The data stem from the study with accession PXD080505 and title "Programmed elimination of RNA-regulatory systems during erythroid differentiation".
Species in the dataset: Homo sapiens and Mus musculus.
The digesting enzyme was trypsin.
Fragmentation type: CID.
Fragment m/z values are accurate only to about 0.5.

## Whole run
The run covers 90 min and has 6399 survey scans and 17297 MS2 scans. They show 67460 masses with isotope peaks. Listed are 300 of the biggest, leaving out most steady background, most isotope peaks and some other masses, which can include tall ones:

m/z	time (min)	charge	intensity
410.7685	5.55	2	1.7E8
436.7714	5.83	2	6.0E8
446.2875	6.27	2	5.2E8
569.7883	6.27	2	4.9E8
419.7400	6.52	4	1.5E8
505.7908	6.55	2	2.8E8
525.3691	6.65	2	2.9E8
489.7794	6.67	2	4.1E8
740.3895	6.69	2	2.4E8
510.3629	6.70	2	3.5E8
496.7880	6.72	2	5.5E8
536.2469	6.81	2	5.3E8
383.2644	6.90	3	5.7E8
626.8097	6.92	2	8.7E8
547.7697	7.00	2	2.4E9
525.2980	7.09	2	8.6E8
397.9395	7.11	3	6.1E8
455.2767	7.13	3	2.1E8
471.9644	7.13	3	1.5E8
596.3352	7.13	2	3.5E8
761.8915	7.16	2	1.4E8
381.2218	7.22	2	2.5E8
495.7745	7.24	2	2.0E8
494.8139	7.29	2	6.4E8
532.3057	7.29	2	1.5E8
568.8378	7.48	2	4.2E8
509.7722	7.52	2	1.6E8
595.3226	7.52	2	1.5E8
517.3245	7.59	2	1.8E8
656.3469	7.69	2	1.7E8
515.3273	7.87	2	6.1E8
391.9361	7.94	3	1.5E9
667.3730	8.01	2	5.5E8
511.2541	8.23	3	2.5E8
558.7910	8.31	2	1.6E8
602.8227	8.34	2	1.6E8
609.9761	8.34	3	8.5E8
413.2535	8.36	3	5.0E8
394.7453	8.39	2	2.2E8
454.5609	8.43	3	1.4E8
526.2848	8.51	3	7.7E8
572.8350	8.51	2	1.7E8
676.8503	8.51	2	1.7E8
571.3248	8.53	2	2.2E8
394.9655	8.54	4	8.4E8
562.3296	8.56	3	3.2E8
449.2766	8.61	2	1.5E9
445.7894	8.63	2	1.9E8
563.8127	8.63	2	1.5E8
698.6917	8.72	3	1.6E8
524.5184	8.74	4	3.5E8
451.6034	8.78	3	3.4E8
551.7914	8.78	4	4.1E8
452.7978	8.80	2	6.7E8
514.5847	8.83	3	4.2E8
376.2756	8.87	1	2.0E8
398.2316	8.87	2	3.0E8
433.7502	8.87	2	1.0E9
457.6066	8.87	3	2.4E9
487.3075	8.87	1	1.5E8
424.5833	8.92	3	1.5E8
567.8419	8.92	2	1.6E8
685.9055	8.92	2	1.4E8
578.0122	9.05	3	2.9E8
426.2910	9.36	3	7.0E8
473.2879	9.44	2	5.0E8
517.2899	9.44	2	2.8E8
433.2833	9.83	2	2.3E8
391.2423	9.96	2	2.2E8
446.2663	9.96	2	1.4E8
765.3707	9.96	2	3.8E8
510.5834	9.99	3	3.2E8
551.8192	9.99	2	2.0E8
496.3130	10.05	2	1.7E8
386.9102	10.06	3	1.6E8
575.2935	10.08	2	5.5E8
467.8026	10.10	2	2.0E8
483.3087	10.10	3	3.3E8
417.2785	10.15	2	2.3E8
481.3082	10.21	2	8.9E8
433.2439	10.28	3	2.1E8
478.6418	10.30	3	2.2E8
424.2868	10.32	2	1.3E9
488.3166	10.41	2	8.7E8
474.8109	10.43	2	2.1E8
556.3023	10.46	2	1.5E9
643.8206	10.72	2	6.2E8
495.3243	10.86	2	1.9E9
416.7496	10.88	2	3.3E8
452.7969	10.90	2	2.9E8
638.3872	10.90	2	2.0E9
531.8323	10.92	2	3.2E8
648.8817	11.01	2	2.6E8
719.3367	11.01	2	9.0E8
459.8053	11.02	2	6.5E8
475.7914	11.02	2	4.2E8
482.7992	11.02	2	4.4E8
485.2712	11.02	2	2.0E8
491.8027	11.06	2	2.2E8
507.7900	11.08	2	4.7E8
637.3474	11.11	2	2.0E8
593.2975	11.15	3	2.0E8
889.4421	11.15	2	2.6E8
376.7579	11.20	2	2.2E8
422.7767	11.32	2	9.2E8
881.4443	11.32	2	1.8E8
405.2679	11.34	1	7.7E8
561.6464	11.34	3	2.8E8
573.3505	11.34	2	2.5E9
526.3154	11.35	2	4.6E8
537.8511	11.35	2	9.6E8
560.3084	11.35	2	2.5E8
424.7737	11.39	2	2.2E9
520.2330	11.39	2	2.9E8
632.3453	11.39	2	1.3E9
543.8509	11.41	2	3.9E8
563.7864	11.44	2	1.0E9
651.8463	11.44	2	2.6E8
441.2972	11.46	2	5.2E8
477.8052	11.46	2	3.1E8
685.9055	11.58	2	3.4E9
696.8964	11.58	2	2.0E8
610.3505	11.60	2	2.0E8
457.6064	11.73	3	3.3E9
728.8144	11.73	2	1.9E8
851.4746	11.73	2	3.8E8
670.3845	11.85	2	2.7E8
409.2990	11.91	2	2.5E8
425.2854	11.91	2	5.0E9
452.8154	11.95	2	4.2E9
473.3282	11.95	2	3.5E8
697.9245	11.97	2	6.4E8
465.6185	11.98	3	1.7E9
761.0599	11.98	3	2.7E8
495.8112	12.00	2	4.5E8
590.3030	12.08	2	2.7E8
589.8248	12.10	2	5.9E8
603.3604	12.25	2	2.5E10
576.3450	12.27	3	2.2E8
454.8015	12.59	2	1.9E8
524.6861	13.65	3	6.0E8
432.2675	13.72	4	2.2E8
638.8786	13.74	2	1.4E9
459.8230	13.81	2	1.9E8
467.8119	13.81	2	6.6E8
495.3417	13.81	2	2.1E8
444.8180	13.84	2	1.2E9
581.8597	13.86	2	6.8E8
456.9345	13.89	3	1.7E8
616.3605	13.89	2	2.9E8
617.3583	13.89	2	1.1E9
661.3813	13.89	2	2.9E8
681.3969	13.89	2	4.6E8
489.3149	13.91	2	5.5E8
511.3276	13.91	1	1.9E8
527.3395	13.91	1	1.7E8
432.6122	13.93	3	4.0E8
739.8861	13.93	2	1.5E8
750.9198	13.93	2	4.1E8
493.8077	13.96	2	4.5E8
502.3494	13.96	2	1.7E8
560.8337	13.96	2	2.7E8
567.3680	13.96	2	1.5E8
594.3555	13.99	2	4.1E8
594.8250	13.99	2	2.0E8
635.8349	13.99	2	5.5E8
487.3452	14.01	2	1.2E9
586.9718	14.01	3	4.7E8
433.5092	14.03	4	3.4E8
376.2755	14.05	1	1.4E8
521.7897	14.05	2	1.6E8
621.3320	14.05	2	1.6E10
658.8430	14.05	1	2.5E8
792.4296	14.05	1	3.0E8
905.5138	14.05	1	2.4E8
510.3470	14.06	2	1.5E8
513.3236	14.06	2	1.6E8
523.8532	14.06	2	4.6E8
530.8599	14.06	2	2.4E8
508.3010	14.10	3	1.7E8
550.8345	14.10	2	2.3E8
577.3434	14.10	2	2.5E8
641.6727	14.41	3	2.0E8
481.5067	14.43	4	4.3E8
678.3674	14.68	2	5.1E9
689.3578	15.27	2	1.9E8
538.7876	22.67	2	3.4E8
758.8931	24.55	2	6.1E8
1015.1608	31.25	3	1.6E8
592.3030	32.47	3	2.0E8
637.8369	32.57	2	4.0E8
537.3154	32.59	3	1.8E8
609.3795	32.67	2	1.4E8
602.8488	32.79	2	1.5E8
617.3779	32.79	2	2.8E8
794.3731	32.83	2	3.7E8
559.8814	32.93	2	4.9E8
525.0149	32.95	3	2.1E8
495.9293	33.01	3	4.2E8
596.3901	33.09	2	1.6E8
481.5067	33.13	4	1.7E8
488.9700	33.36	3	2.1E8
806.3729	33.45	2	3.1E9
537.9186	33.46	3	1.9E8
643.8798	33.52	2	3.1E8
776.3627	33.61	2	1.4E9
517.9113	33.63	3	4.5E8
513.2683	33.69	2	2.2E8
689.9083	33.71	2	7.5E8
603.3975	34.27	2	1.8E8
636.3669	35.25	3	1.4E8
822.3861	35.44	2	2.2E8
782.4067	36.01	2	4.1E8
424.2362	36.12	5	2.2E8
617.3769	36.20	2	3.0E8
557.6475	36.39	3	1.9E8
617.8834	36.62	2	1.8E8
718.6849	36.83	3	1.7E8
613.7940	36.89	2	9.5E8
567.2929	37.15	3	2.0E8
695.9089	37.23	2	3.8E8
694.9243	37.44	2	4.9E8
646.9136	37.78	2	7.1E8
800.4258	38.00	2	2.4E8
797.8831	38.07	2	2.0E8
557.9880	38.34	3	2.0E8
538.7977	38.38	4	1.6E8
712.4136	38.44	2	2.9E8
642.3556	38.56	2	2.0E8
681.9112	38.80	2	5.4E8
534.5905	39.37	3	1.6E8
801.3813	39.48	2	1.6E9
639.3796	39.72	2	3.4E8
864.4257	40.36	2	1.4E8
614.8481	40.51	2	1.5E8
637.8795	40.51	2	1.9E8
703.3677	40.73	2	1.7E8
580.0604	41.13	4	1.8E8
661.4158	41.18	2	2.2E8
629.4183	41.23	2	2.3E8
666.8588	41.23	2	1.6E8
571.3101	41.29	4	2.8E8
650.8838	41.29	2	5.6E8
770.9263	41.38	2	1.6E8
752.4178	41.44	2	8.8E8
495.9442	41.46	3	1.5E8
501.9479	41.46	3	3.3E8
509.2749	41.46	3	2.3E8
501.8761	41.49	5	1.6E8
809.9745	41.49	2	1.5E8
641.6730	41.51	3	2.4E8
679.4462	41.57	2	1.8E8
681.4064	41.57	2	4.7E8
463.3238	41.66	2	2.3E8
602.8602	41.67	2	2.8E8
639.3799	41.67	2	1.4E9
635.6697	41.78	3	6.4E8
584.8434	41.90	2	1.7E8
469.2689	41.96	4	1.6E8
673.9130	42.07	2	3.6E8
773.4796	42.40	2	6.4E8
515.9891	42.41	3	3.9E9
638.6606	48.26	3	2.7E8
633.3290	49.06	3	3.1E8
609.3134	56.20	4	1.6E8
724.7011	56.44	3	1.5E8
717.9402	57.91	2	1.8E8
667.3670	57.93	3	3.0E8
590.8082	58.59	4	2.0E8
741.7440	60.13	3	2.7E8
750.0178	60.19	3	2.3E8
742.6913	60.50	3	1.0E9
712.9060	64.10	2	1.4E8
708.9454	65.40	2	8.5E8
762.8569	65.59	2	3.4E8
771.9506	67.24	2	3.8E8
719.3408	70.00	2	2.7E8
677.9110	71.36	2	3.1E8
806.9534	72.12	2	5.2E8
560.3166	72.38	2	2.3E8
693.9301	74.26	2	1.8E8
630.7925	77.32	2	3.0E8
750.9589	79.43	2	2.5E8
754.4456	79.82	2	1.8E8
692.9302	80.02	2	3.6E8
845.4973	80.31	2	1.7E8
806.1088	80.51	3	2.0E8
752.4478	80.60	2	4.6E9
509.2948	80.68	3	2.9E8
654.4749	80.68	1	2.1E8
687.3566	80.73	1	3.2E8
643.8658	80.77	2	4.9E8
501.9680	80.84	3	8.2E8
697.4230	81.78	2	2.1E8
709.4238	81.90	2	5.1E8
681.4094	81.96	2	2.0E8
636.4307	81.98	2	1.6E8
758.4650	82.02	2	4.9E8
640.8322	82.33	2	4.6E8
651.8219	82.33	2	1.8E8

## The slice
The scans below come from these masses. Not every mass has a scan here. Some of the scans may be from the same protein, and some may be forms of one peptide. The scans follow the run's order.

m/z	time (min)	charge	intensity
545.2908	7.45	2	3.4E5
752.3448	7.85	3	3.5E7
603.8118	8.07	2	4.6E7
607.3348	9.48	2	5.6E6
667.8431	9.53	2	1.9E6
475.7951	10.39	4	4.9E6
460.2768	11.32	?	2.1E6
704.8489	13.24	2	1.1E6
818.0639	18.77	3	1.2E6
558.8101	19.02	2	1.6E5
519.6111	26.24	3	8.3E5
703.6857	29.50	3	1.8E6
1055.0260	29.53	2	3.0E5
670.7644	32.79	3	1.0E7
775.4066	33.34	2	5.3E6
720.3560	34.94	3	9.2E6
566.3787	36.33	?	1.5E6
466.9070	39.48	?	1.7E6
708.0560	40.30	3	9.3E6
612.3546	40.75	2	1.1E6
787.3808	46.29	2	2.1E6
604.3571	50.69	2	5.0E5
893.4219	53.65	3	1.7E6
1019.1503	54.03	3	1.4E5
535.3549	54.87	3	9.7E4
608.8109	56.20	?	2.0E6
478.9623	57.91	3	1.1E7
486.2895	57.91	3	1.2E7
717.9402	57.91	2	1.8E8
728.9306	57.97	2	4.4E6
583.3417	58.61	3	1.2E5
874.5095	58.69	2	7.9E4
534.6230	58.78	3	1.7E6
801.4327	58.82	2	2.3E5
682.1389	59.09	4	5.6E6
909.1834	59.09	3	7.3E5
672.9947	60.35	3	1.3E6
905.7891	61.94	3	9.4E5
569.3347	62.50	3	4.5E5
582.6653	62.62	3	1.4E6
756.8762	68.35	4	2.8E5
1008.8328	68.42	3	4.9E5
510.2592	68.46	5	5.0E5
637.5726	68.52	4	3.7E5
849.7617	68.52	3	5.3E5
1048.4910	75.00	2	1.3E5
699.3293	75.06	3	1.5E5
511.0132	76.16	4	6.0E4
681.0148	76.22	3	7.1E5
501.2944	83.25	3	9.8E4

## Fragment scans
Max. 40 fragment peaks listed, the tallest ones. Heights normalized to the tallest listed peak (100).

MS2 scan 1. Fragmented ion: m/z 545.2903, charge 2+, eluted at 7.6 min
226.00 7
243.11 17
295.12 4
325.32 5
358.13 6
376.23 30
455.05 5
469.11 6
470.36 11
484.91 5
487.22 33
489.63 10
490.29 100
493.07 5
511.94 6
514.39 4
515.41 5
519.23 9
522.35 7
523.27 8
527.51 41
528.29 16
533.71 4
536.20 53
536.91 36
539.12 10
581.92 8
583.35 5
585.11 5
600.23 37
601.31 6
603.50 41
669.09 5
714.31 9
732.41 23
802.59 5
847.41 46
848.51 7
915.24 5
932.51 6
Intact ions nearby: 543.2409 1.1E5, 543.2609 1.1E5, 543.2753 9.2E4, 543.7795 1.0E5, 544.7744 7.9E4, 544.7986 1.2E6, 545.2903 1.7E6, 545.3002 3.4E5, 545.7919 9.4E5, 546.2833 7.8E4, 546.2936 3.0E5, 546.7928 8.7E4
What each peak is:
y1 376.23
y2 490.29
y3 603.50
y4 732.41
y5 847.41
b2 243.11
b3 358.13
b4 487.22
b5 600.23
b6 714.31
b2-17 226.00
b4-18 469.11
b5-17 583.35
prec-18^2 536.20
b5 M+1 601.31
y5 M+1 848.51
Peptide: NQDEINK[+229.1629]
Reliability: 0.99
From: TFG protein (Tfg, Q9Z1A1)

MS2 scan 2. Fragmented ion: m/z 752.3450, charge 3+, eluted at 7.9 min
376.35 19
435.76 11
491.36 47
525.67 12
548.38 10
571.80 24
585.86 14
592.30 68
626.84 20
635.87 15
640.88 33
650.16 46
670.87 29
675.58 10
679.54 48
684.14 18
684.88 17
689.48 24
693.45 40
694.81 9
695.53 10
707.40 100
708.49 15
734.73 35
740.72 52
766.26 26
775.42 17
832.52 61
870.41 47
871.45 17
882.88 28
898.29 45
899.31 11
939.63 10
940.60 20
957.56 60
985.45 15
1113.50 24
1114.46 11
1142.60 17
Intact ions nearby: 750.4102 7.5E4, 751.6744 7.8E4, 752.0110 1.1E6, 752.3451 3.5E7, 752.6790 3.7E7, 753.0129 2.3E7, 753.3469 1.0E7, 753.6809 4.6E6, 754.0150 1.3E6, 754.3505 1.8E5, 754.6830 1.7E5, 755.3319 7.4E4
What each peak is:
y1 376.35
y2 491.36
y3 592.30
y4 707.40
y5 870.41
y5^2 435.76
y6 957.56
y8 1142.60
y8^2 571.80
y9^2 635.87
y10^2 679.54
b10 898.29
b11 985.45
b12 1113.50
b13^2 585.86
b14^2 650.16
b15^2 693.45
b17^2 832.52
b18^2 882.88
b19^2 940.60
b12-18^2 548.38
b14-18^2 640.88
y4 M+1 708.49
y5 M+1 871.45
b10 M+1 899.31
b12 M+1 1114.46
Peptide: ATGHSGGGC[+57.0215]ISQGQSYDTDK[+229.1629]
Reliability: 0.99
From: Ketosamine-3-kinase (Fn3krp, Q8K274)

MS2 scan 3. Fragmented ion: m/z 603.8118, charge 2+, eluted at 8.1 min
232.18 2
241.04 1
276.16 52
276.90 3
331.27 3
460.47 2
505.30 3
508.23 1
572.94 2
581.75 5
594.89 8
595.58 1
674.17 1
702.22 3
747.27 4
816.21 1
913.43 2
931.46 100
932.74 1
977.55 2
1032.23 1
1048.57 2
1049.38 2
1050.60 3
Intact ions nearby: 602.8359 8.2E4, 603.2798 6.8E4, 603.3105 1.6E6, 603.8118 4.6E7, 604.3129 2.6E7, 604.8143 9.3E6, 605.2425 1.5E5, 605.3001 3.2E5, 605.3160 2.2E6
What each peak is:
y2 276.16
y4 505.30
y6 747.27
b1 331.27
b4 702.22
b6 931.46
b6-18 913.43
prec-18^2 594.89
Peptide: [+229.1629]-TEIENDTR
Reliability: 0.99
From: Ubiquitin carboxyl-terminal hydrolase 25 (Usp25, P57080)

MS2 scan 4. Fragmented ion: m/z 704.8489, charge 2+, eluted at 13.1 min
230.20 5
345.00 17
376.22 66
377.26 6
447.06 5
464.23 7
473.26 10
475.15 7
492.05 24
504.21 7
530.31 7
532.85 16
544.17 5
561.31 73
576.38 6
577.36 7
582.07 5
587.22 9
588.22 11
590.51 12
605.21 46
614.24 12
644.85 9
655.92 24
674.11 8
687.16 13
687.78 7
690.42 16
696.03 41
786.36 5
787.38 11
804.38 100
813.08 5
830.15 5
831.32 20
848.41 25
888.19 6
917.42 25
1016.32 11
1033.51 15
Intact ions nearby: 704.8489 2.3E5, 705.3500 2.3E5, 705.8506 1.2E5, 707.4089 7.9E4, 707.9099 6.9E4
What each peak is:
y1 376.22
y2 504.21
y3 561.31
y4 690.42
y5 804.38
y6 917.42
y7^2 532.85
y8^2 590.51
b2 230.20
b3 345.00
b4 492.05
b5 605.21
b7 848.41
b9 1033.51
y3-17 544.17
y5-18 786.36
y5-17 787.38
b4-17 475.15
b5-18 587.22
b5-17 588.22
b7-18 830.15
b7-17 831.32
b8-17 888.19
b9-17 1016.32
a4 464.23
a5 577.36
prec-18^2 696.03
y1 M+1 377.26
Peptide: DNDFINEGQK[+229.1629]
Reliability: 0.95
From: Phosphatidylinositol 5-phosphate 4-kinase type-2 alpha (Pip4k2a, O70172) (or a close relative)

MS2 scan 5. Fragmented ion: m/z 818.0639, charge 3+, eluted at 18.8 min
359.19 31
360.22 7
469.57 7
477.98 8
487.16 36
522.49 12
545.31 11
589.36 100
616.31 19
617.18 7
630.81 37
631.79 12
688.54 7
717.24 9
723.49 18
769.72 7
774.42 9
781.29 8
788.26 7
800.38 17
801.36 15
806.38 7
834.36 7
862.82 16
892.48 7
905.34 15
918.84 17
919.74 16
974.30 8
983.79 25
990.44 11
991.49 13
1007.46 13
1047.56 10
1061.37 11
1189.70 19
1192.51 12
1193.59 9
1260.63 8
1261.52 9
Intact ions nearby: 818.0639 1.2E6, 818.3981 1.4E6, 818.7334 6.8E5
What each peak is:
y4 487.16
y5 616.31
y7 892.48
y8 1007.46
y11 1192.51
b5 717.24
b6 788.26
b8 990.44
b10 1189.70
b11 1260.63
b11^2 630.81
b14^2 723.49
b16^2 862.82
b17^2 918.84
b18^2 983.79
y3 or b1 359.19
y21^2 or b19^2 1047.56
b9 or y9-17 1061.37
y5 M+1 617.18
y11 M+1 1193.59
Peptide: [+229.1629]-EAEASATTAQAGGADYLEQPSR
Reliability: 0.99
From: Ubiquitin carboxyl-terminal hydrolase 25 (Usp25, P57080)

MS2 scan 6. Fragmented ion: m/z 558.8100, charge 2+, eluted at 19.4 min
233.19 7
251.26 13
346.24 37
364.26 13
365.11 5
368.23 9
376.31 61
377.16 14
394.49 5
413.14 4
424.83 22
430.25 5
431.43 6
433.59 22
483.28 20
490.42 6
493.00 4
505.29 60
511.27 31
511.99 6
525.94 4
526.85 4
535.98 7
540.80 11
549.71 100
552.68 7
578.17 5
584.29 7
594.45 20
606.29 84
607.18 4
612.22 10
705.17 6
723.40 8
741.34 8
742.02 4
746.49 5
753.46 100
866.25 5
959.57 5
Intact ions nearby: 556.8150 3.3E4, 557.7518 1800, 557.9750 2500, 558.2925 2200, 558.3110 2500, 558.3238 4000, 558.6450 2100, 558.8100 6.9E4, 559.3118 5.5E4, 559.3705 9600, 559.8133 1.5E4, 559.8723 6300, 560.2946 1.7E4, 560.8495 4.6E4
What each peak is:
y1 376.31
y2 505.29
y3 606.29
y4 753.46
y5^2 433.59
b2 251.26
b3 364.26
b4 511.27
b5 612.22
b6 741.34
y4-18^2 368.23
y5-18^2 424.83
b2-18 233.19
b3-18 346.24
b5-18 594.45
b6-18 723.40
a4 483.28
a5 584.29
prec-18^2 549.71
b3 M+1 365.11
y1 M+1 377.16
y3 M+1 607.18
Peptide: YSIFTEK[+229.1629]
Reliability: 0.99
From: Cysteine protease ATG4B (Atg4b, Q8BGE6)

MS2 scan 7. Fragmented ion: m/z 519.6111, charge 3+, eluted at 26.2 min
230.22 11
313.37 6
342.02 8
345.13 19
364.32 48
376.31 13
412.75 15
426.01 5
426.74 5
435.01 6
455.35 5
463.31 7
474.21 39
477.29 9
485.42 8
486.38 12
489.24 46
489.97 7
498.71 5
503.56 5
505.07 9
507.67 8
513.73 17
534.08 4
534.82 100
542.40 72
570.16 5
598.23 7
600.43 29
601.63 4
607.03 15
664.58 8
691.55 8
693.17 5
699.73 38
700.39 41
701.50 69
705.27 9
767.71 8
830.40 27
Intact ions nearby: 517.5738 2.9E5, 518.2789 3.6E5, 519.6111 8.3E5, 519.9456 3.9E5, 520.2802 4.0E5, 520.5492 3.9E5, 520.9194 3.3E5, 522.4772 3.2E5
What each peak is:
y1 376.31
y2 489.24
y4^2 364.32
y7^2 542.40
y8^2 607.03
b1 345.13
b2 474.21
b4 701.50
b5 830.40
b7^2 534.82
prec-18^3 513.73
Peptide: [+229.1629]-DEINETDLK[+229.1629] + a sodium ion in place of a proton (+21.982 Da) (site open)
Reliability: 0.90
From: Amino acid transporter heavy chain SLC3A2 (Slc3a2, P10852)

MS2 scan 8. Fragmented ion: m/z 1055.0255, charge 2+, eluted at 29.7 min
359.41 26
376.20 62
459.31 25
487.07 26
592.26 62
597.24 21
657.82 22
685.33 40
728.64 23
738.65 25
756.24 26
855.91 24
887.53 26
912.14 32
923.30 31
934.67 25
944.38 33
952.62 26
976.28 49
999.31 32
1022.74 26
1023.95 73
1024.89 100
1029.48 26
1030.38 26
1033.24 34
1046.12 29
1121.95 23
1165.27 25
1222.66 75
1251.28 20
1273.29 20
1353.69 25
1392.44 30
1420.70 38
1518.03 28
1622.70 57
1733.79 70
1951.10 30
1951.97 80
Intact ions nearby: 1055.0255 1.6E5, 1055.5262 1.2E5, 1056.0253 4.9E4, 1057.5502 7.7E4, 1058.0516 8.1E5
What each peak is:
y1 376.20
y3 592.26
y6 923.30
y8 1165.27
y9 1222.66
y10 1353.69
y13 1622.70
b2 487.07
b4 685.33
b5 756.24
b6 887.53
b7 944.38
b10 1273.29
b14 1733.79
a2 459.31
a8 1029.48
b1 or y1-17 359.41
prec-18^2 1046.12
Peptide: [+229.1629]-EQPTAMGLESEDTDK[+229.1629]
Reliability: 0.99
From: mRNA-decapping enzyme 1A (Dcp1a, Q91YD3)

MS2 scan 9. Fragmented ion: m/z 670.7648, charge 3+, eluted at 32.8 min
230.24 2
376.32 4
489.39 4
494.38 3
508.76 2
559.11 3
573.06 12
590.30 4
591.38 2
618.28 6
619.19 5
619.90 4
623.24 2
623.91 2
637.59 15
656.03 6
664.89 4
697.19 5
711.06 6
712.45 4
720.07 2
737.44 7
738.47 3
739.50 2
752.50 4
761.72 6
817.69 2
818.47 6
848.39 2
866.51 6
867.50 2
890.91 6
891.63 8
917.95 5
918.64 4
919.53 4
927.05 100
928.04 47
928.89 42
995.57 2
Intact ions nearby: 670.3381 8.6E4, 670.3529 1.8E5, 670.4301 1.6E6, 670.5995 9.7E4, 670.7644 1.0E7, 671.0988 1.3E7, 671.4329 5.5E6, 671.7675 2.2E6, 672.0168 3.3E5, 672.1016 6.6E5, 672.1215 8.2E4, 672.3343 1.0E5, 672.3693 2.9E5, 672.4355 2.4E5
What each peak is:
y1 376.32
y2 489.39
y3 590.30
y4 737.44
y5 866.51
y6 995.57
y8^2 712.45
b4^2 573.06
b5^2 637.59
b6^2 711.06
b7-18^2 752.50
y3 M+1 591.38
y4 M+1 738.47
y5 M+1 867.50
Peptide: [+229.1629]-K[+229.1629]K[+229.1629]AEEFTLK[+229.1629]
Reliability: 0.99
From: Ubiquitin/ISG15-conjugating enzyme E2 L6 (Ube2l6, Q9QZU9)

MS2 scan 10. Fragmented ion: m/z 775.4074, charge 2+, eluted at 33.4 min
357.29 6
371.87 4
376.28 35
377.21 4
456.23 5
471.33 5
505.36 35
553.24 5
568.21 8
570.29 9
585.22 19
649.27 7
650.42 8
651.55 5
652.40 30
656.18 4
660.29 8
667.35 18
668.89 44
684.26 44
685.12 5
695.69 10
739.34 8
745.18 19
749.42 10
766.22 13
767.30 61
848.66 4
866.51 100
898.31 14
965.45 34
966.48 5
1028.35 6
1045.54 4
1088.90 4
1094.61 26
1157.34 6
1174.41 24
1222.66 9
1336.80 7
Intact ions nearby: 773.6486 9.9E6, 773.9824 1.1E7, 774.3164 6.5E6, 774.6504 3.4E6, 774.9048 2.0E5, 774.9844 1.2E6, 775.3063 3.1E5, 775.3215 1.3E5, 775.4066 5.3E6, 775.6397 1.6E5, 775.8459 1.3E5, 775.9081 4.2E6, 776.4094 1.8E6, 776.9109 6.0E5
What each peak is:
y1 376.28
y2 505.36
y3 652.40
y4 767.30
y5 866.51
y6 965.45
y7 1094.61
y8 1222.66
y9 1336.80
y9^2 668.89
b4 456.23
b5 585.22
b6 684.26
b8 898.31
b9 1045.54
b10 1174.41
y4-18 749.42
b5-17 568.21
b6-17 667.35
b9-17 1028.35
prec-18^2 766.22
y1 M+1 377.21
b6 M+1 685.12
y6 M+1 966.48
Peptide: NVNQEVVDFEK[+229.1629]
Reliability: 0.99
From: Protein HTATIP2 (Htatip2, Q9Z2G9)

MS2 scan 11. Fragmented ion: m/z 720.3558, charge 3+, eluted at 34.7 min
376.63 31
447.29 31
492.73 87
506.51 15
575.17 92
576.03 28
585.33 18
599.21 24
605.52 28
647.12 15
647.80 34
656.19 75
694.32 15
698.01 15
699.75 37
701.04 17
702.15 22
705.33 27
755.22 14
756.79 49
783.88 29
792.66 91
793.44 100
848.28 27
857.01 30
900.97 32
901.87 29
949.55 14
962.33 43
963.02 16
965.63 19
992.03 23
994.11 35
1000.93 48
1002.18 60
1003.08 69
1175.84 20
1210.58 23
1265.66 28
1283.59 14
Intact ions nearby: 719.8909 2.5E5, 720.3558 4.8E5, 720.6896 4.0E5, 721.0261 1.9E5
What each peak is:
y2 447.29
y7 962.33
y9 1210.58
y9^2 605.52
y10^2 656.19
y15^2 900.97
b3 575.17
b6 848.28
b7 949.55
b9^2 599.21
b10^2 647.80
b12^2 756.79
b14^2 857.01
y13^2 or b13^2 792.66
b3 M+1 576.03
Peptide: [+229.1629]-ETDGSETPEPFAAEAK[+229.1629], carrying a sodium ion in place of a proton (+21.982 Da) at an undetermined site
Reliability: 0.90
From: Staphylococcal nuclease domain-containing protein 1 (Snd1, Q78PY7)

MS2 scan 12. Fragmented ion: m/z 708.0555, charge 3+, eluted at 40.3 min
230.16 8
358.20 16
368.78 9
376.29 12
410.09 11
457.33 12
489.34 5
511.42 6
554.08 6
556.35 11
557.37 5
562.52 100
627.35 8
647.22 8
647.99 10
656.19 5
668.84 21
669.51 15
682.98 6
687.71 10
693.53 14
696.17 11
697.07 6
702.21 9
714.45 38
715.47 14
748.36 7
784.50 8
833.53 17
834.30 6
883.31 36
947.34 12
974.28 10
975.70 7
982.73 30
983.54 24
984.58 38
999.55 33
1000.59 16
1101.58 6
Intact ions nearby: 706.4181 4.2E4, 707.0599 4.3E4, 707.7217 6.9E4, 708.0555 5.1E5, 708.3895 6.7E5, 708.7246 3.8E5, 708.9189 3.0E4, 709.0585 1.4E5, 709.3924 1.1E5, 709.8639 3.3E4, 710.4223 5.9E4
What each peak is:
y1 376.29
y2 489.34
y5 714.45
y9^2 562.52
y13^2 748.36
y15^2 833.53
y16^2 883.31
b1 358.20
b2 457.33
b3 556.35
b4 627.35
b8 999.55
prec-18^3 702.21
b3 M+1 557.37
y5 M+1 715.47
b8 M+1 1000.59
Peptide: [+229.1629]-QVVAVTGDGTNDGPALK[+229.1629] plus a sodium ion in place of a proton (+21.982 Da), site not determined
Reliability: 0.90
From: Plasma membrane calcium-transporting ATPase 4 (Atp2b4, Q6Q477) (or a close relative)

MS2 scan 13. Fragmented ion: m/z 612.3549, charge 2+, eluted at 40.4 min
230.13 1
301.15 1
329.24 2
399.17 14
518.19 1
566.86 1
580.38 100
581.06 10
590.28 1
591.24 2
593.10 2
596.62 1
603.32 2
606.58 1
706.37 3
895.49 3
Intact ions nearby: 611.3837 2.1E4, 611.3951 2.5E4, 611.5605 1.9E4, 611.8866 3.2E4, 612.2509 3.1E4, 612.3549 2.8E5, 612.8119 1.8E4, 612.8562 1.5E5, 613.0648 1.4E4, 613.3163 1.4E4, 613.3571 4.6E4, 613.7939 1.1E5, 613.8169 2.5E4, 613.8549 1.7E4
What each peak is:
y7 895.49
b1 329.24
b4 706.37
Peptide: [+229.1629]-VYTLPM[+15.9949]VR
Reliability: 0.90
From: HECT-type E3 ubiquitin transferase (Herc1, E9PZP8)

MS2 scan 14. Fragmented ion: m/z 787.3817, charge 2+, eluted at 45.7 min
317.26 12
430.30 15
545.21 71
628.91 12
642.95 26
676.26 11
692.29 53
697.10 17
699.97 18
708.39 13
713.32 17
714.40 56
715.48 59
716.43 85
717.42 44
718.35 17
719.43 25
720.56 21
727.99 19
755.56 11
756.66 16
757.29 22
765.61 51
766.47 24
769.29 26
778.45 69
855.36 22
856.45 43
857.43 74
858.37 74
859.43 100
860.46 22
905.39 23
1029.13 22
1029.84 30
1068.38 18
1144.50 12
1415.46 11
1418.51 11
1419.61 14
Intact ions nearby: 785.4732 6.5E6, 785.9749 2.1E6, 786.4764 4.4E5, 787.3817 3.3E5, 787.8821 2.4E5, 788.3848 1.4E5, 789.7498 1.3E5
What each peak is:
y9 1144.50
b1 317.26
b2 430.30
b3 545.21
b4 676.26
b6 905.39
b7 1068.38
prec-18^2 778.45
Peptide: [+229.1629]-SIDMDNYMLSR
Reliability: 0.99
From: HECT-type E3 ubiquitin transferase (Herc1, E9PZP8)

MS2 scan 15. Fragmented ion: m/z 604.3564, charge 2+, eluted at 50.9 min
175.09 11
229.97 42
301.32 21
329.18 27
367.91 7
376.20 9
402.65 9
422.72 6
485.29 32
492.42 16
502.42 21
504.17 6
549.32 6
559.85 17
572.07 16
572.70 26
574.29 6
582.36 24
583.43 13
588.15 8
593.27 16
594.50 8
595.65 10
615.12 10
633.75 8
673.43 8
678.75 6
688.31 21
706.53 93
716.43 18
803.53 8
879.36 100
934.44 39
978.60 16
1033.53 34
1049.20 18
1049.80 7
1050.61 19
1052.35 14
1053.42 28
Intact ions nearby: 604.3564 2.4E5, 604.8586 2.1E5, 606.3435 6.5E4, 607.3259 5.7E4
Against scan 13, this peptide measures about 16.00 Da lighter. Shared peaks include that scan's b1 and b4. Moved by the same mass: scan 13's y7 to 879.36.
What each peak is:
y1 175.09
y4 502.42
y5 615.12
y6 716.43
y7 879.36
b1 329.18
b2 492.42
b3 593.27
b4 706.53
b5 803.53
b6 934.44
b7 1033.53
y4-17 485.29
b4-18 688.31
a1 301.32
Peptide: [+229.1629]-VYTLPMVR
Reliability: 0.99
From: HECT-type E3 ubiquitin transferase (Herc1, E9PZP8)

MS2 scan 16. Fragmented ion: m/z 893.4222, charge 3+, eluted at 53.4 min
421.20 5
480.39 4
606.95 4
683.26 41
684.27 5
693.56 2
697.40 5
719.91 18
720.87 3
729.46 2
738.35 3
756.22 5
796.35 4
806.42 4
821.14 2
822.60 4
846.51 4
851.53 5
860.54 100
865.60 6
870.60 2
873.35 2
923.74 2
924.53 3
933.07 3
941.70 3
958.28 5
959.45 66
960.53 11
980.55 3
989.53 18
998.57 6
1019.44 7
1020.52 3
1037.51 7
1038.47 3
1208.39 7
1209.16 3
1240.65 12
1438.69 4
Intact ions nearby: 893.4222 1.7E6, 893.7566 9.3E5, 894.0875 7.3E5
What each peak is:
y6 683.26
y7 796.35
y14 1438.69
y14^2 719.91
y17^2 860.54
b6 846.51
b7 959.45
b10 1240.65
b18^2 998.57
y17-18^2 851.53
b17-18^2 933.07
b18-18^2 989.53
y6 M+1 684.27
b7 M+1 960.53
Peptide: [+229.1629]-ENGSDNLPPSPGSGDQTLPDHAPF
Reliability: 0.90
From: Tumor protein D54 (Tpd52l2, Q9CYZ2)

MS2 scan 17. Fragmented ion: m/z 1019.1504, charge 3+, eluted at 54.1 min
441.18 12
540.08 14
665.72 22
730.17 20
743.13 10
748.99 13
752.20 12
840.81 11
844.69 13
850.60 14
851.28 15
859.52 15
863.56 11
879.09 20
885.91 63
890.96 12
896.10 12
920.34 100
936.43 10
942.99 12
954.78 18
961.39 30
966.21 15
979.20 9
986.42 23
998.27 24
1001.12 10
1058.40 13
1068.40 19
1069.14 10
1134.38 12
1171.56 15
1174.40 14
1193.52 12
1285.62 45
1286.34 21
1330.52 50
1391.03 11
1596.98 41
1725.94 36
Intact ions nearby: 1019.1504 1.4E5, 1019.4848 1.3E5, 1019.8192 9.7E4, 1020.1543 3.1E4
What each peak is:
y8 920.34
y10 1134.38
y12 1330.52
y12^2 665.72
y13^2 730.17
y16^2 885.91
y17^2 942.99
y23^2 1193.52
b9 1058.40
b10 1171.56
b11 1285.62
b15 1725.94
b15^2 863.56
b17^2 961.39
b19^2 1068.40
Peptide: [+229.1629]-AEQLASGGDLNPDVEPVDVPEDEM[+15.9949]AGR
Reliability: 0.90
From: Piezo-type mechanosensitive ion channel component 1 (Piezo1, E2JF22)

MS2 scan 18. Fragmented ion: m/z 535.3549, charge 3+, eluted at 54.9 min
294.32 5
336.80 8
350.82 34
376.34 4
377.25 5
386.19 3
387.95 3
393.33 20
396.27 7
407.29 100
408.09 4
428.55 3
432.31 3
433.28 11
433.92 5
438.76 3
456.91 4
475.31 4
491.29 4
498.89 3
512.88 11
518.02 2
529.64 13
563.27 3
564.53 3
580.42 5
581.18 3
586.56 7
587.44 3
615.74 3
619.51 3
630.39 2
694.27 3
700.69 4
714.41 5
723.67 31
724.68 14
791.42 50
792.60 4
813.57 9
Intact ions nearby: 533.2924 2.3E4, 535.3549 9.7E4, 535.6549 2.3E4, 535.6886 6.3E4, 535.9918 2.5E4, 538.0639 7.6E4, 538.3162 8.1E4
What each peak is:
y1 376.34
y2 433.28
y3 580.42
y5 791.42
y5^2 396.27
b2^2 350.82
b3 813.57
b3^2 407.29
b5^2 512.88
b6^2 586.56
prec-18^3 529.64
y5 M+1 792.60
Peptide: [+229.1629]-K[+229.1629]LLPNFGK[+229.1629]
Reliability: 0.99
From: AMP deaminase 3 (Ampd3, O08739)

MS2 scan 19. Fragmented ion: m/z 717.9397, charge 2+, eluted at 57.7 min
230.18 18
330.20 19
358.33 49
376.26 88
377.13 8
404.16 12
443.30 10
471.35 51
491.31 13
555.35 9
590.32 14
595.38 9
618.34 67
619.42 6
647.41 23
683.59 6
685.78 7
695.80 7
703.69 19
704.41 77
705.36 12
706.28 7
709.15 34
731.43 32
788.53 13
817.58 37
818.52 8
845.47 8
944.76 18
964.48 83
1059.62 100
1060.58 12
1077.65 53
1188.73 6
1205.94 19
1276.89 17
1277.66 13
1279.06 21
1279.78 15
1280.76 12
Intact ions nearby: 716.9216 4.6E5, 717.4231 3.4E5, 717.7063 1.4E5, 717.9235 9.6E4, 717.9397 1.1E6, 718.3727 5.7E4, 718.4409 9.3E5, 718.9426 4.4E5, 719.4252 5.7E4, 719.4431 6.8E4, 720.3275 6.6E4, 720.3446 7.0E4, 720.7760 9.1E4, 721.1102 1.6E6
What each peak is:
y1 376.26
y2 491.31
y4 647.41
y5 704.41
y6 817.58
y7 964.48
y8 1077.65
b1 358.33
b2 471.35
b3 618.34
b4 731.43
b5 788.53
b6 845.47
b8 1059.62
a1 330.20
a2 443.30
y3 or a3 590.32
prec-18^2 709.15
y1 M+1 377.13
b3 M+1 619.42
y5 M+1 705.36
y6 M+1 818.52
b8 M+1 1060.58
Peptide: [+229.1629]-QIFLGGVDK[+229.1629]
Reliability: 0.99
From: ADP/ATP translocase 2 (Slc25a5, P51881) (or a close relative)

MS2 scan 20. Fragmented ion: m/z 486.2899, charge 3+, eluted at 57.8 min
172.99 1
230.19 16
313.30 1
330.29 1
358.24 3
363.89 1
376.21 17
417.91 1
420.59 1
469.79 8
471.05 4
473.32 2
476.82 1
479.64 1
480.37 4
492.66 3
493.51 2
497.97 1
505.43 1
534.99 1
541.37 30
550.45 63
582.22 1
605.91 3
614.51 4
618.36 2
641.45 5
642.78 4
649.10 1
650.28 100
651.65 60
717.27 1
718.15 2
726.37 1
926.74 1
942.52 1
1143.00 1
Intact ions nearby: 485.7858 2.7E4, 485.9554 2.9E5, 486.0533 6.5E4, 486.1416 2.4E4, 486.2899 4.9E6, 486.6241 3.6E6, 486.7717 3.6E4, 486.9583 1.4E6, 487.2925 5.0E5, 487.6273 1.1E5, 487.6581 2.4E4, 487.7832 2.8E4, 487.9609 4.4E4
Against scan 19, this peptide measures about 21.98 Da heavier. The peaks in common include that scan's b2 and y1. Moved by the same mass: scan 19's y5 to 726.37.
What each peak is:
y1 376.21
y5 726.37
y8^2 550.45
b2 471.05
b8^2 541.37
prec-18^3 480.37
Peptide: [+229.1629]-QIFLGGVDK[+229.1629] plus a sodium ion in place of a proton (+21.982 Da), site not determined
Reliability: 0.90
From: ADP/ATP translocase 2 (Slc25a5, P51881) (or a close relative)

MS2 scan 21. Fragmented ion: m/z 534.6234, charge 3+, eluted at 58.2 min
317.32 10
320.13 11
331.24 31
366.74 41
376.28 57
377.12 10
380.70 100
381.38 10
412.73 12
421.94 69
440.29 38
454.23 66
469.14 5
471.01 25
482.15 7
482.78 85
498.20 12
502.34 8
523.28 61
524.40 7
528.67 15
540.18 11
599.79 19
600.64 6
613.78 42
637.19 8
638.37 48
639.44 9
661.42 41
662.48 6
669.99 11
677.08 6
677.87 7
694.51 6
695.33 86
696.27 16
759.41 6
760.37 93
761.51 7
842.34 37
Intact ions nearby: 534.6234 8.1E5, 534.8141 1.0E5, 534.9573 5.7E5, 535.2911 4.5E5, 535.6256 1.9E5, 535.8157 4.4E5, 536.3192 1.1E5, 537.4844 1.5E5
What each peak is:
y1 376.28
y2 523.28
y3 638.37
y3^2 320.13
y4 695.33
y5 842.34
y5^2 421.94
b2 498.20
b3 661.42
b3^2 331.24
b4 760.37
b4^2 380.70
b5^2 454.23
b6^2 482.78
b7^2 540.18
b8^2 613.78
y5-18^2 412.73
prec-18^3 528.67
y1 M+1 377.12
y2 M+1 524.40
y3 M+1 639.44
b3 M+1 662.48
y4 M+1 696.27
b4 M+1 761.51
Peptide: [+229.1629]-HMYVFGDFK[+229.1629]
Reliability: 0.99
From: Endoplasmic reticulum resident protein 44 (Erp44, Q9D1Q6)

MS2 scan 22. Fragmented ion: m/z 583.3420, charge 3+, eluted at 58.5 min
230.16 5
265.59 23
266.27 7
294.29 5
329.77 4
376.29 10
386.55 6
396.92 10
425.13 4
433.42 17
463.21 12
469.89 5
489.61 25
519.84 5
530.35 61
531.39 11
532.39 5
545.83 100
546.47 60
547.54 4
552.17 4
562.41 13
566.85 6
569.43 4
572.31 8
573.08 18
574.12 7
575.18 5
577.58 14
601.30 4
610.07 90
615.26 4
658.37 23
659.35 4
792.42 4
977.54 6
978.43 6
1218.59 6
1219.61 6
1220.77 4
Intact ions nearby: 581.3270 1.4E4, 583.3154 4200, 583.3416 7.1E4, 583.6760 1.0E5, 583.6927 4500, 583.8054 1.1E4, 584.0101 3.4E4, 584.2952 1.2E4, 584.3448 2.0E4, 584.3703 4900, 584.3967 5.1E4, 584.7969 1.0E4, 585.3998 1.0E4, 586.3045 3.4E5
What each peak is:
y1 376.29
y2 433.42
y3 530.35
y3^2 265.59
y4^2 294.29
y5 658.37
y5^2 329.77
b6 792.42
b6^2 396.92
b8 977.54
b8^2 489.61
b9^2 545.83
b11 1218.59
b11^2 610.07
y4-18 569.43
b10-18^2 572.31
prec-18^3 577.58
y3 M+1 531.39
y5 M+1 659.35
Peptide: [+229.1629]-SFTGGLGQLAGPGK[+229.1629]
Reliability: 0.99
From: TSC22 domain family protein 4 (Tsc22d4, Q9EQN3)

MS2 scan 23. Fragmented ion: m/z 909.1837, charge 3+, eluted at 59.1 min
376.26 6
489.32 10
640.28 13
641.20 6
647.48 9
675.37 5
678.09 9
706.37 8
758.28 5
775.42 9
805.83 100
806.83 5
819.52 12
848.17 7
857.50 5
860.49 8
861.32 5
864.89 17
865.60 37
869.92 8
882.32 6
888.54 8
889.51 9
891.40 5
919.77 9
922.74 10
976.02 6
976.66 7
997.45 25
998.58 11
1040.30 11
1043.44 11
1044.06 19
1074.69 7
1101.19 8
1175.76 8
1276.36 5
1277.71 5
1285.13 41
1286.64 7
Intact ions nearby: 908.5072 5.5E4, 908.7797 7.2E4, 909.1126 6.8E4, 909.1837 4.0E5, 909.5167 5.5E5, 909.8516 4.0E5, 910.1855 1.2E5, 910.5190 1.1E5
What each peak is:
y1 376.26
y2 489.32
y4 647.48
y5 775.42
y6 888.54
y12^2 864.89
y13^2 922.74
y15^2 1044.06
y16^2 1101.19
b4 640.28
b6 882.32
b7 997.45
b9^2 706.37
b11^2 819.52
b12^2 869.92
b13^2 919.77
b14^2 976.02
b15^2 1040.30
b18^2 1175.76
b16-18^2 1074.69
b8^2 or y11-17^2 678.09
b4 M+1 641.20
b7 M+1 998.58
Peptide: [+229.1629]-ASHDLEDK[+229.1629]GPETVLQSAIK[+229.1629]
Reliability: 0.99
From: Ubiquitin carboxyl-terminal hydrolase 25 (Usp25, P57080)

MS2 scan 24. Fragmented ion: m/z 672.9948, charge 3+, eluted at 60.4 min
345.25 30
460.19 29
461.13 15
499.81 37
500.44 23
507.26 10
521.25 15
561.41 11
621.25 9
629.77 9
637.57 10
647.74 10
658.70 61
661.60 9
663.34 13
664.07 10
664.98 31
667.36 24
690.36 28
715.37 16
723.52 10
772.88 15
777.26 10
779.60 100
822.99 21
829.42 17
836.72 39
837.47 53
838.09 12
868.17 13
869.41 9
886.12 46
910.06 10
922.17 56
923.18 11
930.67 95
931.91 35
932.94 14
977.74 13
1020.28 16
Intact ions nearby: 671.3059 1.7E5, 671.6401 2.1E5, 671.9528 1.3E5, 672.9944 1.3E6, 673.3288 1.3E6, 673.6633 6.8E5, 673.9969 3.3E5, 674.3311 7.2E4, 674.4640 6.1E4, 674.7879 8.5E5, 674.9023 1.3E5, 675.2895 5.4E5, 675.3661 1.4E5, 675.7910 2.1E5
What each peak is: no assignments
Peptide: no confident match

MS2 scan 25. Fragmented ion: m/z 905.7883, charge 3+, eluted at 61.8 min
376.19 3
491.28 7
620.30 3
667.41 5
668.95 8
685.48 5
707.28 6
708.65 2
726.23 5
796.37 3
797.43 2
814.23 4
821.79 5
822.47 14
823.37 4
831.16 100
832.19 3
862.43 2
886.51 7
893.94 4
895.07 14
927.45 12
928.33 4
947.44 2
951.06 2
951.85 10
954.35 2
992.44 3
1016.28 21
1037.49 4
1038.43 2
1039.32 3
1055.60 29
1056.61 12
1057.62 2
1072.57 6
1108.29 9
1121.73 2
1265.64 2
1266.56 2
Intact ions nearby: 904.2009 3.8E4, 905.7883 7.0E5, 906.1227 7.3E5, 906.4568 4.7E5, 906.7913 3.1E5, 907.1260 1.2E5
What each peak is:
y1 376.19
y2 491.28
y3 620.30
y4 707.28
y5 822.47
y7 992.44
y10^2 668.95
y13^2 831.16
y14^2 895.07
y15^2 951.85
y16^2 1016.28
y17^2 1072.57
y18^2 1108.29
b7 685.48
b8 814.23
b9 927.45
b10 1055.60
b12 1265.64
b16^2 862.43
b18^2 947.44
b7-18 667.41
b8-18 796.37
b10-18 1037.49
y5 M+1 823.37
b9 M+1 928.33
b10-18 M+1 1038.43
b10 M+1 1056.61
Peptide: TQDGVALEIQPLNSQEGLDSEDK[+229.1629]
Reliability: 0.99
From: Plasma membrane calcium-transporting ATPase 4 (Atp2b4, Q6Q477)

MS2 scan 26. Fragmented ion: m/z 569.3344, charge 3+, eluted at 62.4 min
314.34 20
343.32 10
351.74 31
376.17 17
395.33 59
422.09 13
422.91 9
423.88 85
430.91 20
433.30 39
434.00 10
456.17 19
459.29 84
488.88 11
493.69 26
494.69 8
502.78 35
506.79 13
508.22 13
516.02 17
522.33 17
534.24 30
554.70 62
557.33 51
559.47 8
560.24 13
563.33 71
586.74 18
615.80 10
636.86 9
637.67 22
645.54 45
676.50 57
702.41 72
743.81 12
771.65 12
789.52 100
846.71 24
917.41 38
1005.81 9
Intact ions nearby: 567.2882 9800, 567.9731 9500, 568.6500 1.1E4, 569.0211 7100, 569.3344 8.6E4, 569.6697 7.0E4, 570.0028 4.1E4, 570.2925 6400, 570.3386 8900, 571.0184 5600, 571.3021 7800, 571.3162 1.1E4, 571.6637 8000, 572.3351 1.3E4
What each peak is:
y1 376.17
y2 433.30
y3 534.24
y4 645.54
y5 702.41
y5^2 351.74
y6^2 395.33
y7^2 430.91
y8 917.41
y9^2 516.02
b3 563.33
b4 676.50
b6 846.71
b6^2 423.88
b8^2 502.78
b10^2 586.74
y9-18^2 506.79
b9-18^2 522.33
y8^2 or b7^2 459.29
b5 or y6 789.52
Peptide: [+229.1629]-SVFILGASGE[-18.0106]TGK[+229.1629]
Reliability: 0.75
Runners-up: [+229.1629]-SVFILGASGET[-18.0106]GK[+229.1629], 0.05
From: Protein HTATIP2 (Htatip2, Q9Z2G9), if the peptide is right

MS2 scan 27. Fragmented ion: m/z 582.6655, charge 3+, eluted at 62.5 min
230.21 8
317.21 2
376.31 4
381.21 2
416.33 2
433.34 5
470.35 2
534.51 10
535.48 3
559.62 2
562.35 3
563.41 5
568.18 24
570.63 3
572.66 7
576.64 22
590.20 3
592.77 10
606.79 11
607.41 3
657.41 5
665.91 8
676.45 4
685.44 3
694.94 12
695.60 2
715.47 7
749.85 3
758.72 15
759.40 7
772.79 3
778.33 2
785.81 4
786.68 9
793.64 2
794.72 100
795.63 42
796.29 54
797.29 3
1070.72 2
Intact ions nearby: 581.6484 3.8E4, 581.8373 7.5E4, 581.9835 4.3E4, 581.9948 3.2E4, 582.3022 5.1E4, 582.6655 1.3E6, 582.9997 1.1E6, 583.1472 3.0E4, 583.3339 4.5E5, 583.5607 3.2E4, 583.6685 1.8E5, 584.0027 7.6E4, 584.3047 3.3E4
What each peak is:
y1 376.31
y2 433.34
y3 534.51
y4 685.44
y9 1070.72
y10^2 592.77
y11^2 665.91
y12^2 715.47
b1 317.21
b3 563.41
b4 676.45
b10^2 606.79
y8-18^2 470.35
prec-18^3 576.64
Peptide: [+229.1629]-SVFILGASGETGK[+229.1629] plus a sodium ion in place of a proton (+21.982 Da), site not determined
Reliability: 0.90
From: Protein HTATIP2 (Htatip2, Q9Z2G9)

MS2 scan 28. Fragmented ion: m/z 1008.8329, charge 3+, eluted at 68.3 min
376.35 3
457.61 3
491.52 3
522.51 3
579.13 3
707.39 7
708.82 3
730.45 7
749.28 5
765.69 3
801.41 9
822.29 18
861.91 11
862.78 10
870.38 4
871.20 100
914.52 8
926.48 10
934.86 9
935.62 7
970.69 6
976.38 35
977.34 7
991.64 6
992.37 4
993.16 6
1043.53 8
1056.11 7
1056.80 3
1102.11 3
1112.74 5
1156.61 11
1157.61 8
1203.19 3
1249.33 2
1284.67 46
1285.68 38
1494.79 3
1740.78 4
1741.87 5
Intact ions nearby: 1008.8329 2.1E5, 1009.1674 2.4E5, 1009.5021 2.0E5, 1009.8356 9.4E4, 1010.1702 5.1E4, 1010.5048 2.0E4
Compared with scan 25, the neutral mass is about 309.13 Da heavier. The peaks in common include scan 25's y1, y4 and y7. Moved by the same mass, divided by the ion's charge: scan 25's b18^2 to 1102.11.
What each peak is:
y1 376.35
y4 707.39
y7 992.37
y10^2 708.82
y11^2 765.69
y13 1740.78
y13^2 871.20
y14^2 934.86
y15^2 991.64
y16^2 1056.11
y17^2 1112.74
b5 730.45
b6 801.41
b7 914.52
b8 1043.53
b9 1156.61
b10 1284.67
b12 1494.79
b18^2 1102.11
b20^2 1203.19
y13-18^2 861.91
y5 or y12^2 822.29
prec-98^3 976.38
b9 M+1 1157.61
b10 M+1 1285.68
y13 M+1 1741.87
Peptide: [+229.1629]-TQDGVALEIQPLNS[+79.9663]QEGLDSEDK[+229.1629]
Reliability: 0.95
From: Plasma membrane calcium-transporting ATPase 4 (Atp2b4, Q6Q477)

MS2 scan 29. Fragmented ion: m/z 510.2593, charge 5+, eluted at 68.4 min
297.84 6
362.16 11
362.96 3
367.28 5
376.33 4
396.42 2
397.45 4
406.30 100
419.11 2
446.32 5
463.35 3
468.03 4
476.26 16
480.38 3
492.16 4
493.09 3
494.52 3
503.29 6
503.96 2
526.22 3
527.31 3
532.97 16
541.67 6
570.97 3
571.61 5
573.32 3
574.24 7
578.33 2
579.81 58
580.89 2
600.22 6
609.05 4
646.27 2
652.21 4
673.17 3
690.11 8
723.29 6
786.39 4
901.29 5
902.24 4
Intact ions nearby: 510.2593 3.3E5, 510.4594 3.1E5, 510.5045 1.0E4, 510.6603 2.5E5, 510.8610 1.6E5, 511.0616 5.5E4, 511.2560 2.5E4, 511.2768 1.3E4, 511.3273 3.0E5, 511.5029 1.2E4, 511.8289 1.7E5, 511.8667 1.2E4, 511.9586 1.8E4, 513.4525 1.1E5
What each peak is:
y1 376.33
y2 463.35
y5^2 406.30
b1 367.28
b2 480.38
b4 723.29
b4^2 362.16
b6^2 476.26
b12^3 579.81
b7^2 or y11^3 532.97
Peptide: [+229.1629]-HLNEIDLFHC[+57.0215]IDPNDSK[+229.1629] plus a sodium ion in place of a proton (+21.982 Da), site not determined
Reliability: 0.90
From: Prostaglandin E synthase 3 (Ptges3, Q9R0Q7)

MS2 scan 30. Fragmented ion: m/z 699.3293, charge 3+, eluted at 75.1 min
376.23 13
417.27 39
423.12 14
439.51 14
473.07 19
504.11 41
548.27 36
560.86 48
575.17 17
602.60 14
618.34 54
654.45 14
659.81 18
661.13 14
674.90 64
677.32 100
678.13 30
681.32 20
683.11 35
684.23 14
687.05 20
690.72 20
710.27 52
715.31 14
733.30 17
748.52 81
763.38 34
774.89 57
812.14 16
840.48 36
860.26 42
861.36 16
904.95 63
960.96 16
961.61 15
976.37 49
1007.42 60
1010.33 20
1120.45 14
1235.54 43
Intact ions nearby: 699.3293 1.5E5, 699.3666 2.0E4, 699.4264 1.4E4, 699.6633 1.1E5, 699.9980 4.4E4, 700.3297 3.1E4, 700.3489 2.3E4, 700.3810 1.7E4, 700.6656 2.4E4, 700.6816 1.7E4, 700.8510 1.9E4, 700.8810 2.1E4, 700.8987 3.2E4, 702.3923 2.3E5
What each peak is:
y3 417.27
y4 548.27
y5 677.32
y6 748.52
y8 976.37
y12^2 733.30
b3 575.17
b5 763.38
b7 1007.42
b8 1120.45
b8^2 560.86
b9 1235.54
b9^2 618.34
b10^2 674.90
b11^2 710.27
b12^2 774.89
b13^2 840.48
b14^2 904.95
b15^2 961.61
y5 M+1 678.13
Peptide: [+229.1629]-DTEGMDEIDLAEMELR
Reliability: 0.99
From: Plasma membrane calcium-transporting ATPase 4 (Atp2b4, Q6Q477)

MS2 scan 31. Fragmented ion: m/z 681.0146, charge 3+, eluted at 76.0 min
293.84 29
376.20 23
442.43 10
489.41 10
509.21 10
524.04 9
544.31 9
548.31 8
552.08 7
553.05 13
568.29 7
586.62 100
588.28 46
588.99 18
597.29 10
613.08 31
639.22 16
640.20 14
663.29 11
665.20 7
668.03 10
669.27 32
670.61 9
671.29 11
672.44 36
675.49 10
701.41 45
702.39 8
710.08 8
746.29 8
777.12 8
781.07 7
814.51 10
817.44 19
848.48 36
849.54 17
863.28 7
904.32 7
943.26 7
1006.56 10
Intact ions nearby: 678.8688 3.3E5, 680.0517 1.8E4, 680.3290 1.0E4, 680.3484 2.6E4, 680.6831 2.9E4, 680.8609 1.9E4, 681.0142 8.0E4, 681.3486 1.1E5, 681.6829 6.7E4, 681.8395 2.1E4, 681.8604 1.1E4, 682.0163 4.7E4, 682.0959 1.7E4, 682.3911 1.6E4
What each peak is:
y1 376.20
y2 489.41
y3 586.62
y3^2 293.84
y4 701.41
y5 848.48
y7 1006.56
y9^2 613.08
y14^2 863.28
b5 544.31
b7 746.29
b8 817.44
b12^2 597.29
b13^2 671.29
b15^2 777.12
b10-18^2 509.21
b12-18^2 588.28
y4 M+1 702.39
y5 M+1 849.54
Peptide: QSTQVMAASMSAFDPLK[+229.1629]
Reliability: 0.99
From: TFG protein (Tfg, Q9Z1A1)

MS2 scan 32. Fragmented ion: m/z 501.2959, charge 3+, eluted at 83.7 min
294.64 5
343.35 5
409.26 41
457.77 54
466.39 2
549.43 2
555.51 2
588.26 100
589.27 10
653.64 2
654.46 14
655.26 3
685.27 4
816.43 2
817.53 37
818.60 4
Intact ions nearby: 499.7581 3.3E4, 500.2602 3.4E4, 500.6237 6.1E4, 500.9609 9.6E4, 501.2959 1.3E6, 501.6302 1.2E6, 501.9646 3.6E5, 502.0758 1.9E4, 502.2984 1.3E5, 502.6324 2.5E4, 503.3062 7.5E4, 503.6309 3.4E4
What each peak is:
y5 685.27
y5^2 343.35
b5 817.53
b5^2 409.26
b5 M+1 818.60
Peptide: [+229.1629]-FLPETIFLHR
Reliability: 0.60
From: Dol-P-Man:Man(5)GlcNAc(2)-PP-Dol alpha-1,3-mannosyltransferase (Alg3, Q8K2A8), if the peptide is right

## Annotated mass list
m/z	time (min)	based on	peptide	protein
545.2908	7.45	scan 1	NQDEINK[+229.1629]	Tfg
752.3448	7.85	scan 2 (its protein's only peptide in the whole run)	ATGHSGGGC[+57.0215]ISQGQSYDTDK[+229.1629]	Fn3krp (rests on one peptide)
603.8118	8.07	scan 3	[+229.1629]-TEIENDTR	Usp25
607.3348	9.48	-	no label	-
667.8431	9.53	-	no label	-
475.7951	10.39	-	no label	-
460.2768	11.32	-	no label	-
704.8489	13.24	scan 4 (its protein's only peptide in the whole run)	DNDFINEGQK[+229.1629]	Pip4k2a (or a close relative) (rests on one peptide)
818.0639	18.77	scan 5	[+229.1629]-EAEASATTAQAGGADYLEQPSR	Usp25
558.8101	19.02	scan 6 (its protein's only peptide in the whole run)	YSIFTEK[+229.1629]	Atg4b (rests on one peptide)
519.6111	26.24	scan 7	[+229.1629]-DEINETDLK[+229.1629] with a sodium ion in place of a proton (+21.982 Da); the site is not settled	Slc3a2
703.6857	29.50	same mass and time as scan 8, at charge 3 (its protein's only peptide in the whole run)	[+229.1629]-EQPTAMGLESEDTDK[+229.1629]	Dcp1a (rests on one peptide)
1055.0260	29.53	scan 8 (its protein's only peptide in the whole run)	[+229.1629]-EQPTAMGLESEDTDK[+229.1629]	Dcp1a (rests on one peptide)
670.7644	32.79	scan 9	[+229.1629]-K[+229.1629]K[+229.1629]AEEFTLK[+229.1629]	Ube2l6
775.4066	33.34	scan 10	NVNQEVVDFEK[+229.1629]	Htatip2
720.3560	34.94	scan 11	[+229.1629]-ETDGSETPEPFAAEAK[+229.1629] and a sodium ion in place of a proton (+21.982 Da), position not fixed by the fragments	Snd1
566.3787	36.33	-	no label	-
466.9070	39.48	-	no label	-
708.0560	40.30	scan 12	[+229.1629]-QVVAVTGDGTNDGPALK[+229.1629] with a sodium ion in place of a proton (+21.982 Da); the site is not settled	Atp2b4 (or a close relative)
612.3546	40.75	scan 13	[+229.1629]-VYTLPM[+15.9949]VR	Herc1
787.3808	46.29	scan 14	[+229.1629]-SIDMDNYMLSR	Herc1
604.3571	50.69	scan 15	[+229.1629]-VYTLPMVR	Herc1
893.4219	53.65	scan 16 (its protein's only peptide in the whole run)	[+229.1629]-ENGSDNLPPSPGSGDQTLPDHAPF	Tpd52l2 (rests on one peptide)
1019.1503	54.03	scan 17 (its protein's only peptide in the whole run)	[+229.1629]-AEQLASGGDLNPDVEPVDVPEDEM[+15.9949]AGR	Piezo1 (rests on one peptide)
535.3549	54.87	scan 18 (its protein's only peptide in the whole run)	[+229.1629]-K[+229.1629]LLPNFGK[+229.1629]	Ampd3 (rests on one peptide)
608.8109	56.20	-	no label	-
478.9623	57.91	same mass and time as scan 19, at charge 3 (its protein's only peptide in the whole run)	[+229.1629]-QIFLGGVDK[+229.1629]	Slc25a5 (or a close relative) (rests on one peptide)
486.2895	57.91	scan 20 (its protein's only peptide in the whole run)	[+229.1629]-QIFLGGVDK[+229.1629] and a sodium ion in place of a proton (+21.982 Da), position not fixed by the fragments	Slc25a5 (or a close relative) (rests on one peptide)
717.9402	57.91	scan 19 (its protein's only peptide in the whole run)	[+229.1629]-QIFLGGVDK[+229.1629]	Slc25a5 (or a close relative) (rests on one peptide)
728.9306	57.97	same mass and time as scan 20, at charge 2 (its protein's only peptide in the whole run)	[+229.1629]-QIFLGGVDK[+229.1629] + a sodium ion in place of a proton (+21.982 Da) (site open)	Slc25a5 (or a close relative) (rests on one peptide)
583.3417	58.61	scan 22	[+229.1629]-SFTGGLGQLAGPGK[+229.1629]	Tsc22d4
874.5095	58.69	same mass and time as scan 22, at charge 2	[+229.1629]-SFTGGLGQLAGPGK[+229.1629]	Tsc22d4
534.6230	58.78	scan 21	[+229.1629]-HMYVFGDFK[+229.1629]	Erp44
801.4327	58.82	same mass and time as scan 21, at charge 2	[+229.1629]-HMYVFGDFK[+229.1629]	Erp44
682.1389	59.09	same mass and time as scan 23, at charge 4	[+229.1629]-ASHDLEDK[+229.1629]GPETVLQSAIK[+229.1629]	Usp25
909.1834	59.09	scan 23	[+229.1629]-ASHDLEDK[+229.1629]GPETVLQSAIK[+229.1629]	Usp25
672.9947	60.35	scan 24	no label	-
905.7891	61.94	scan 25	TQDGVALEIQPLNSQEGLDSEDK[+229.1629]	Atp2b4
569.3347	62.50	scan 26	[+229.1629]-SVFILGASGE[-18.0106]TGK[+229.1629] (uncertain)	Htatip2, if the peptide is right
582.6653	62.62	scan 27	[+229.1629]-SVFILGASGETGK[+229.1629] and a sodium ion in place of a proton (+21.982 Da), position not fixed by the fragments	Htatip2
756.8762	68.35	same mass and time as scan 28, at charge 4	[+229.1629]-TQDGVALEIQPLNS[+79.9663]QEGLDSEDK[+229.1629]	Atp2b4
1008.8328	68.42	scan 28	[+229.1629]-TQDGVALEIQPLNS[+79.9663]QEGLDSEDK[+229.1629]	Atp2b4
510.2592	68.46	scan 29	[+229.1629]-HLNEIDLFHC[+57.0215]IDPNDSK[+229.1629] with a sodium ion in place of a proton (+21.982 Da) (unlocalised)	Ptges3
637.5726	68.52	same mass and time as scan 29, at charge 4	[+229.1629]-HLNEIDLFHC[+57.0215]IDPNDSK[+229.1629] plus a sodium ion in place of a proton (+21.982 Da), site not determined	Ptges3
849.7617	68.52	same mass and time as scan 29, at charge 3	[+229.1629]-HLNEIDLFHC[+57.0215]IDPNDSK[+229.1629] with a sodium ion in place of a proton (+21.982 Da) (unlocalised)	Ptges3
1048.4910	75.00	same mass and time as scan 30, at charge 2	[+229.1629]-DTEGMDEIDLAEMELR	Atp2b4
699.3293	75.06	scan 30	[+229.1629]-DTEGMDEIDLAEMELR	Atp2b4
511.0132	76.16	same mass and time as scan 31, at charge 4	QSTQVMAASMSAFDPLK[+229.1629]	Tfg
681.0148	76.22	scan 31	QSTQVMAASMSAFDPLK[+229.1629]	Tfg
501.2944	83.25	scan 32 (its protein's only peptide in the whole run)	[+229.1629]-FLPETIFLHR (uncertain)	Alg3, if the peptide is right (rests on one peptide)

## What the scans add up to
- Scans 1 and 31: 2 peptides of TFG protein (Tfg, Q9Z1A1). These scans cover residues 157-180 of its 397 residues.
- Scans 3, 5 and 23: 3 peptides of Ubiquitin carboxyl-terminal hydrolase 25 (Usp25, P57080). These scans cover residues 558-565, 725-746 and 764-782 of its 1055 residues.
- Scans 10 and 27: 2 peptides of Protein HTATIP2 (Htatip2, Q9Z2G9). These scans cover residues 20-32 and 64-74 of its 242 residues. Scan 26 may belong here too.
- Scans 12, 25, 28 and 30: 3 peptides of Plasma membrane calcium-transporting ATPase 4 (Atp2b4, Q6Q477). These scans cover residues 316-338, 779-795 and 1073-1088 of its 1205 residues. 1 of the peptides could also come from a close relative.
- Scans 13, 14 and 15: 2 peptides of HECT-type E3 ubiquitin transferase (Herc1, E9PZP8). These scans cover residues 4449-4456 and 4837-4847 of its 4859 residues.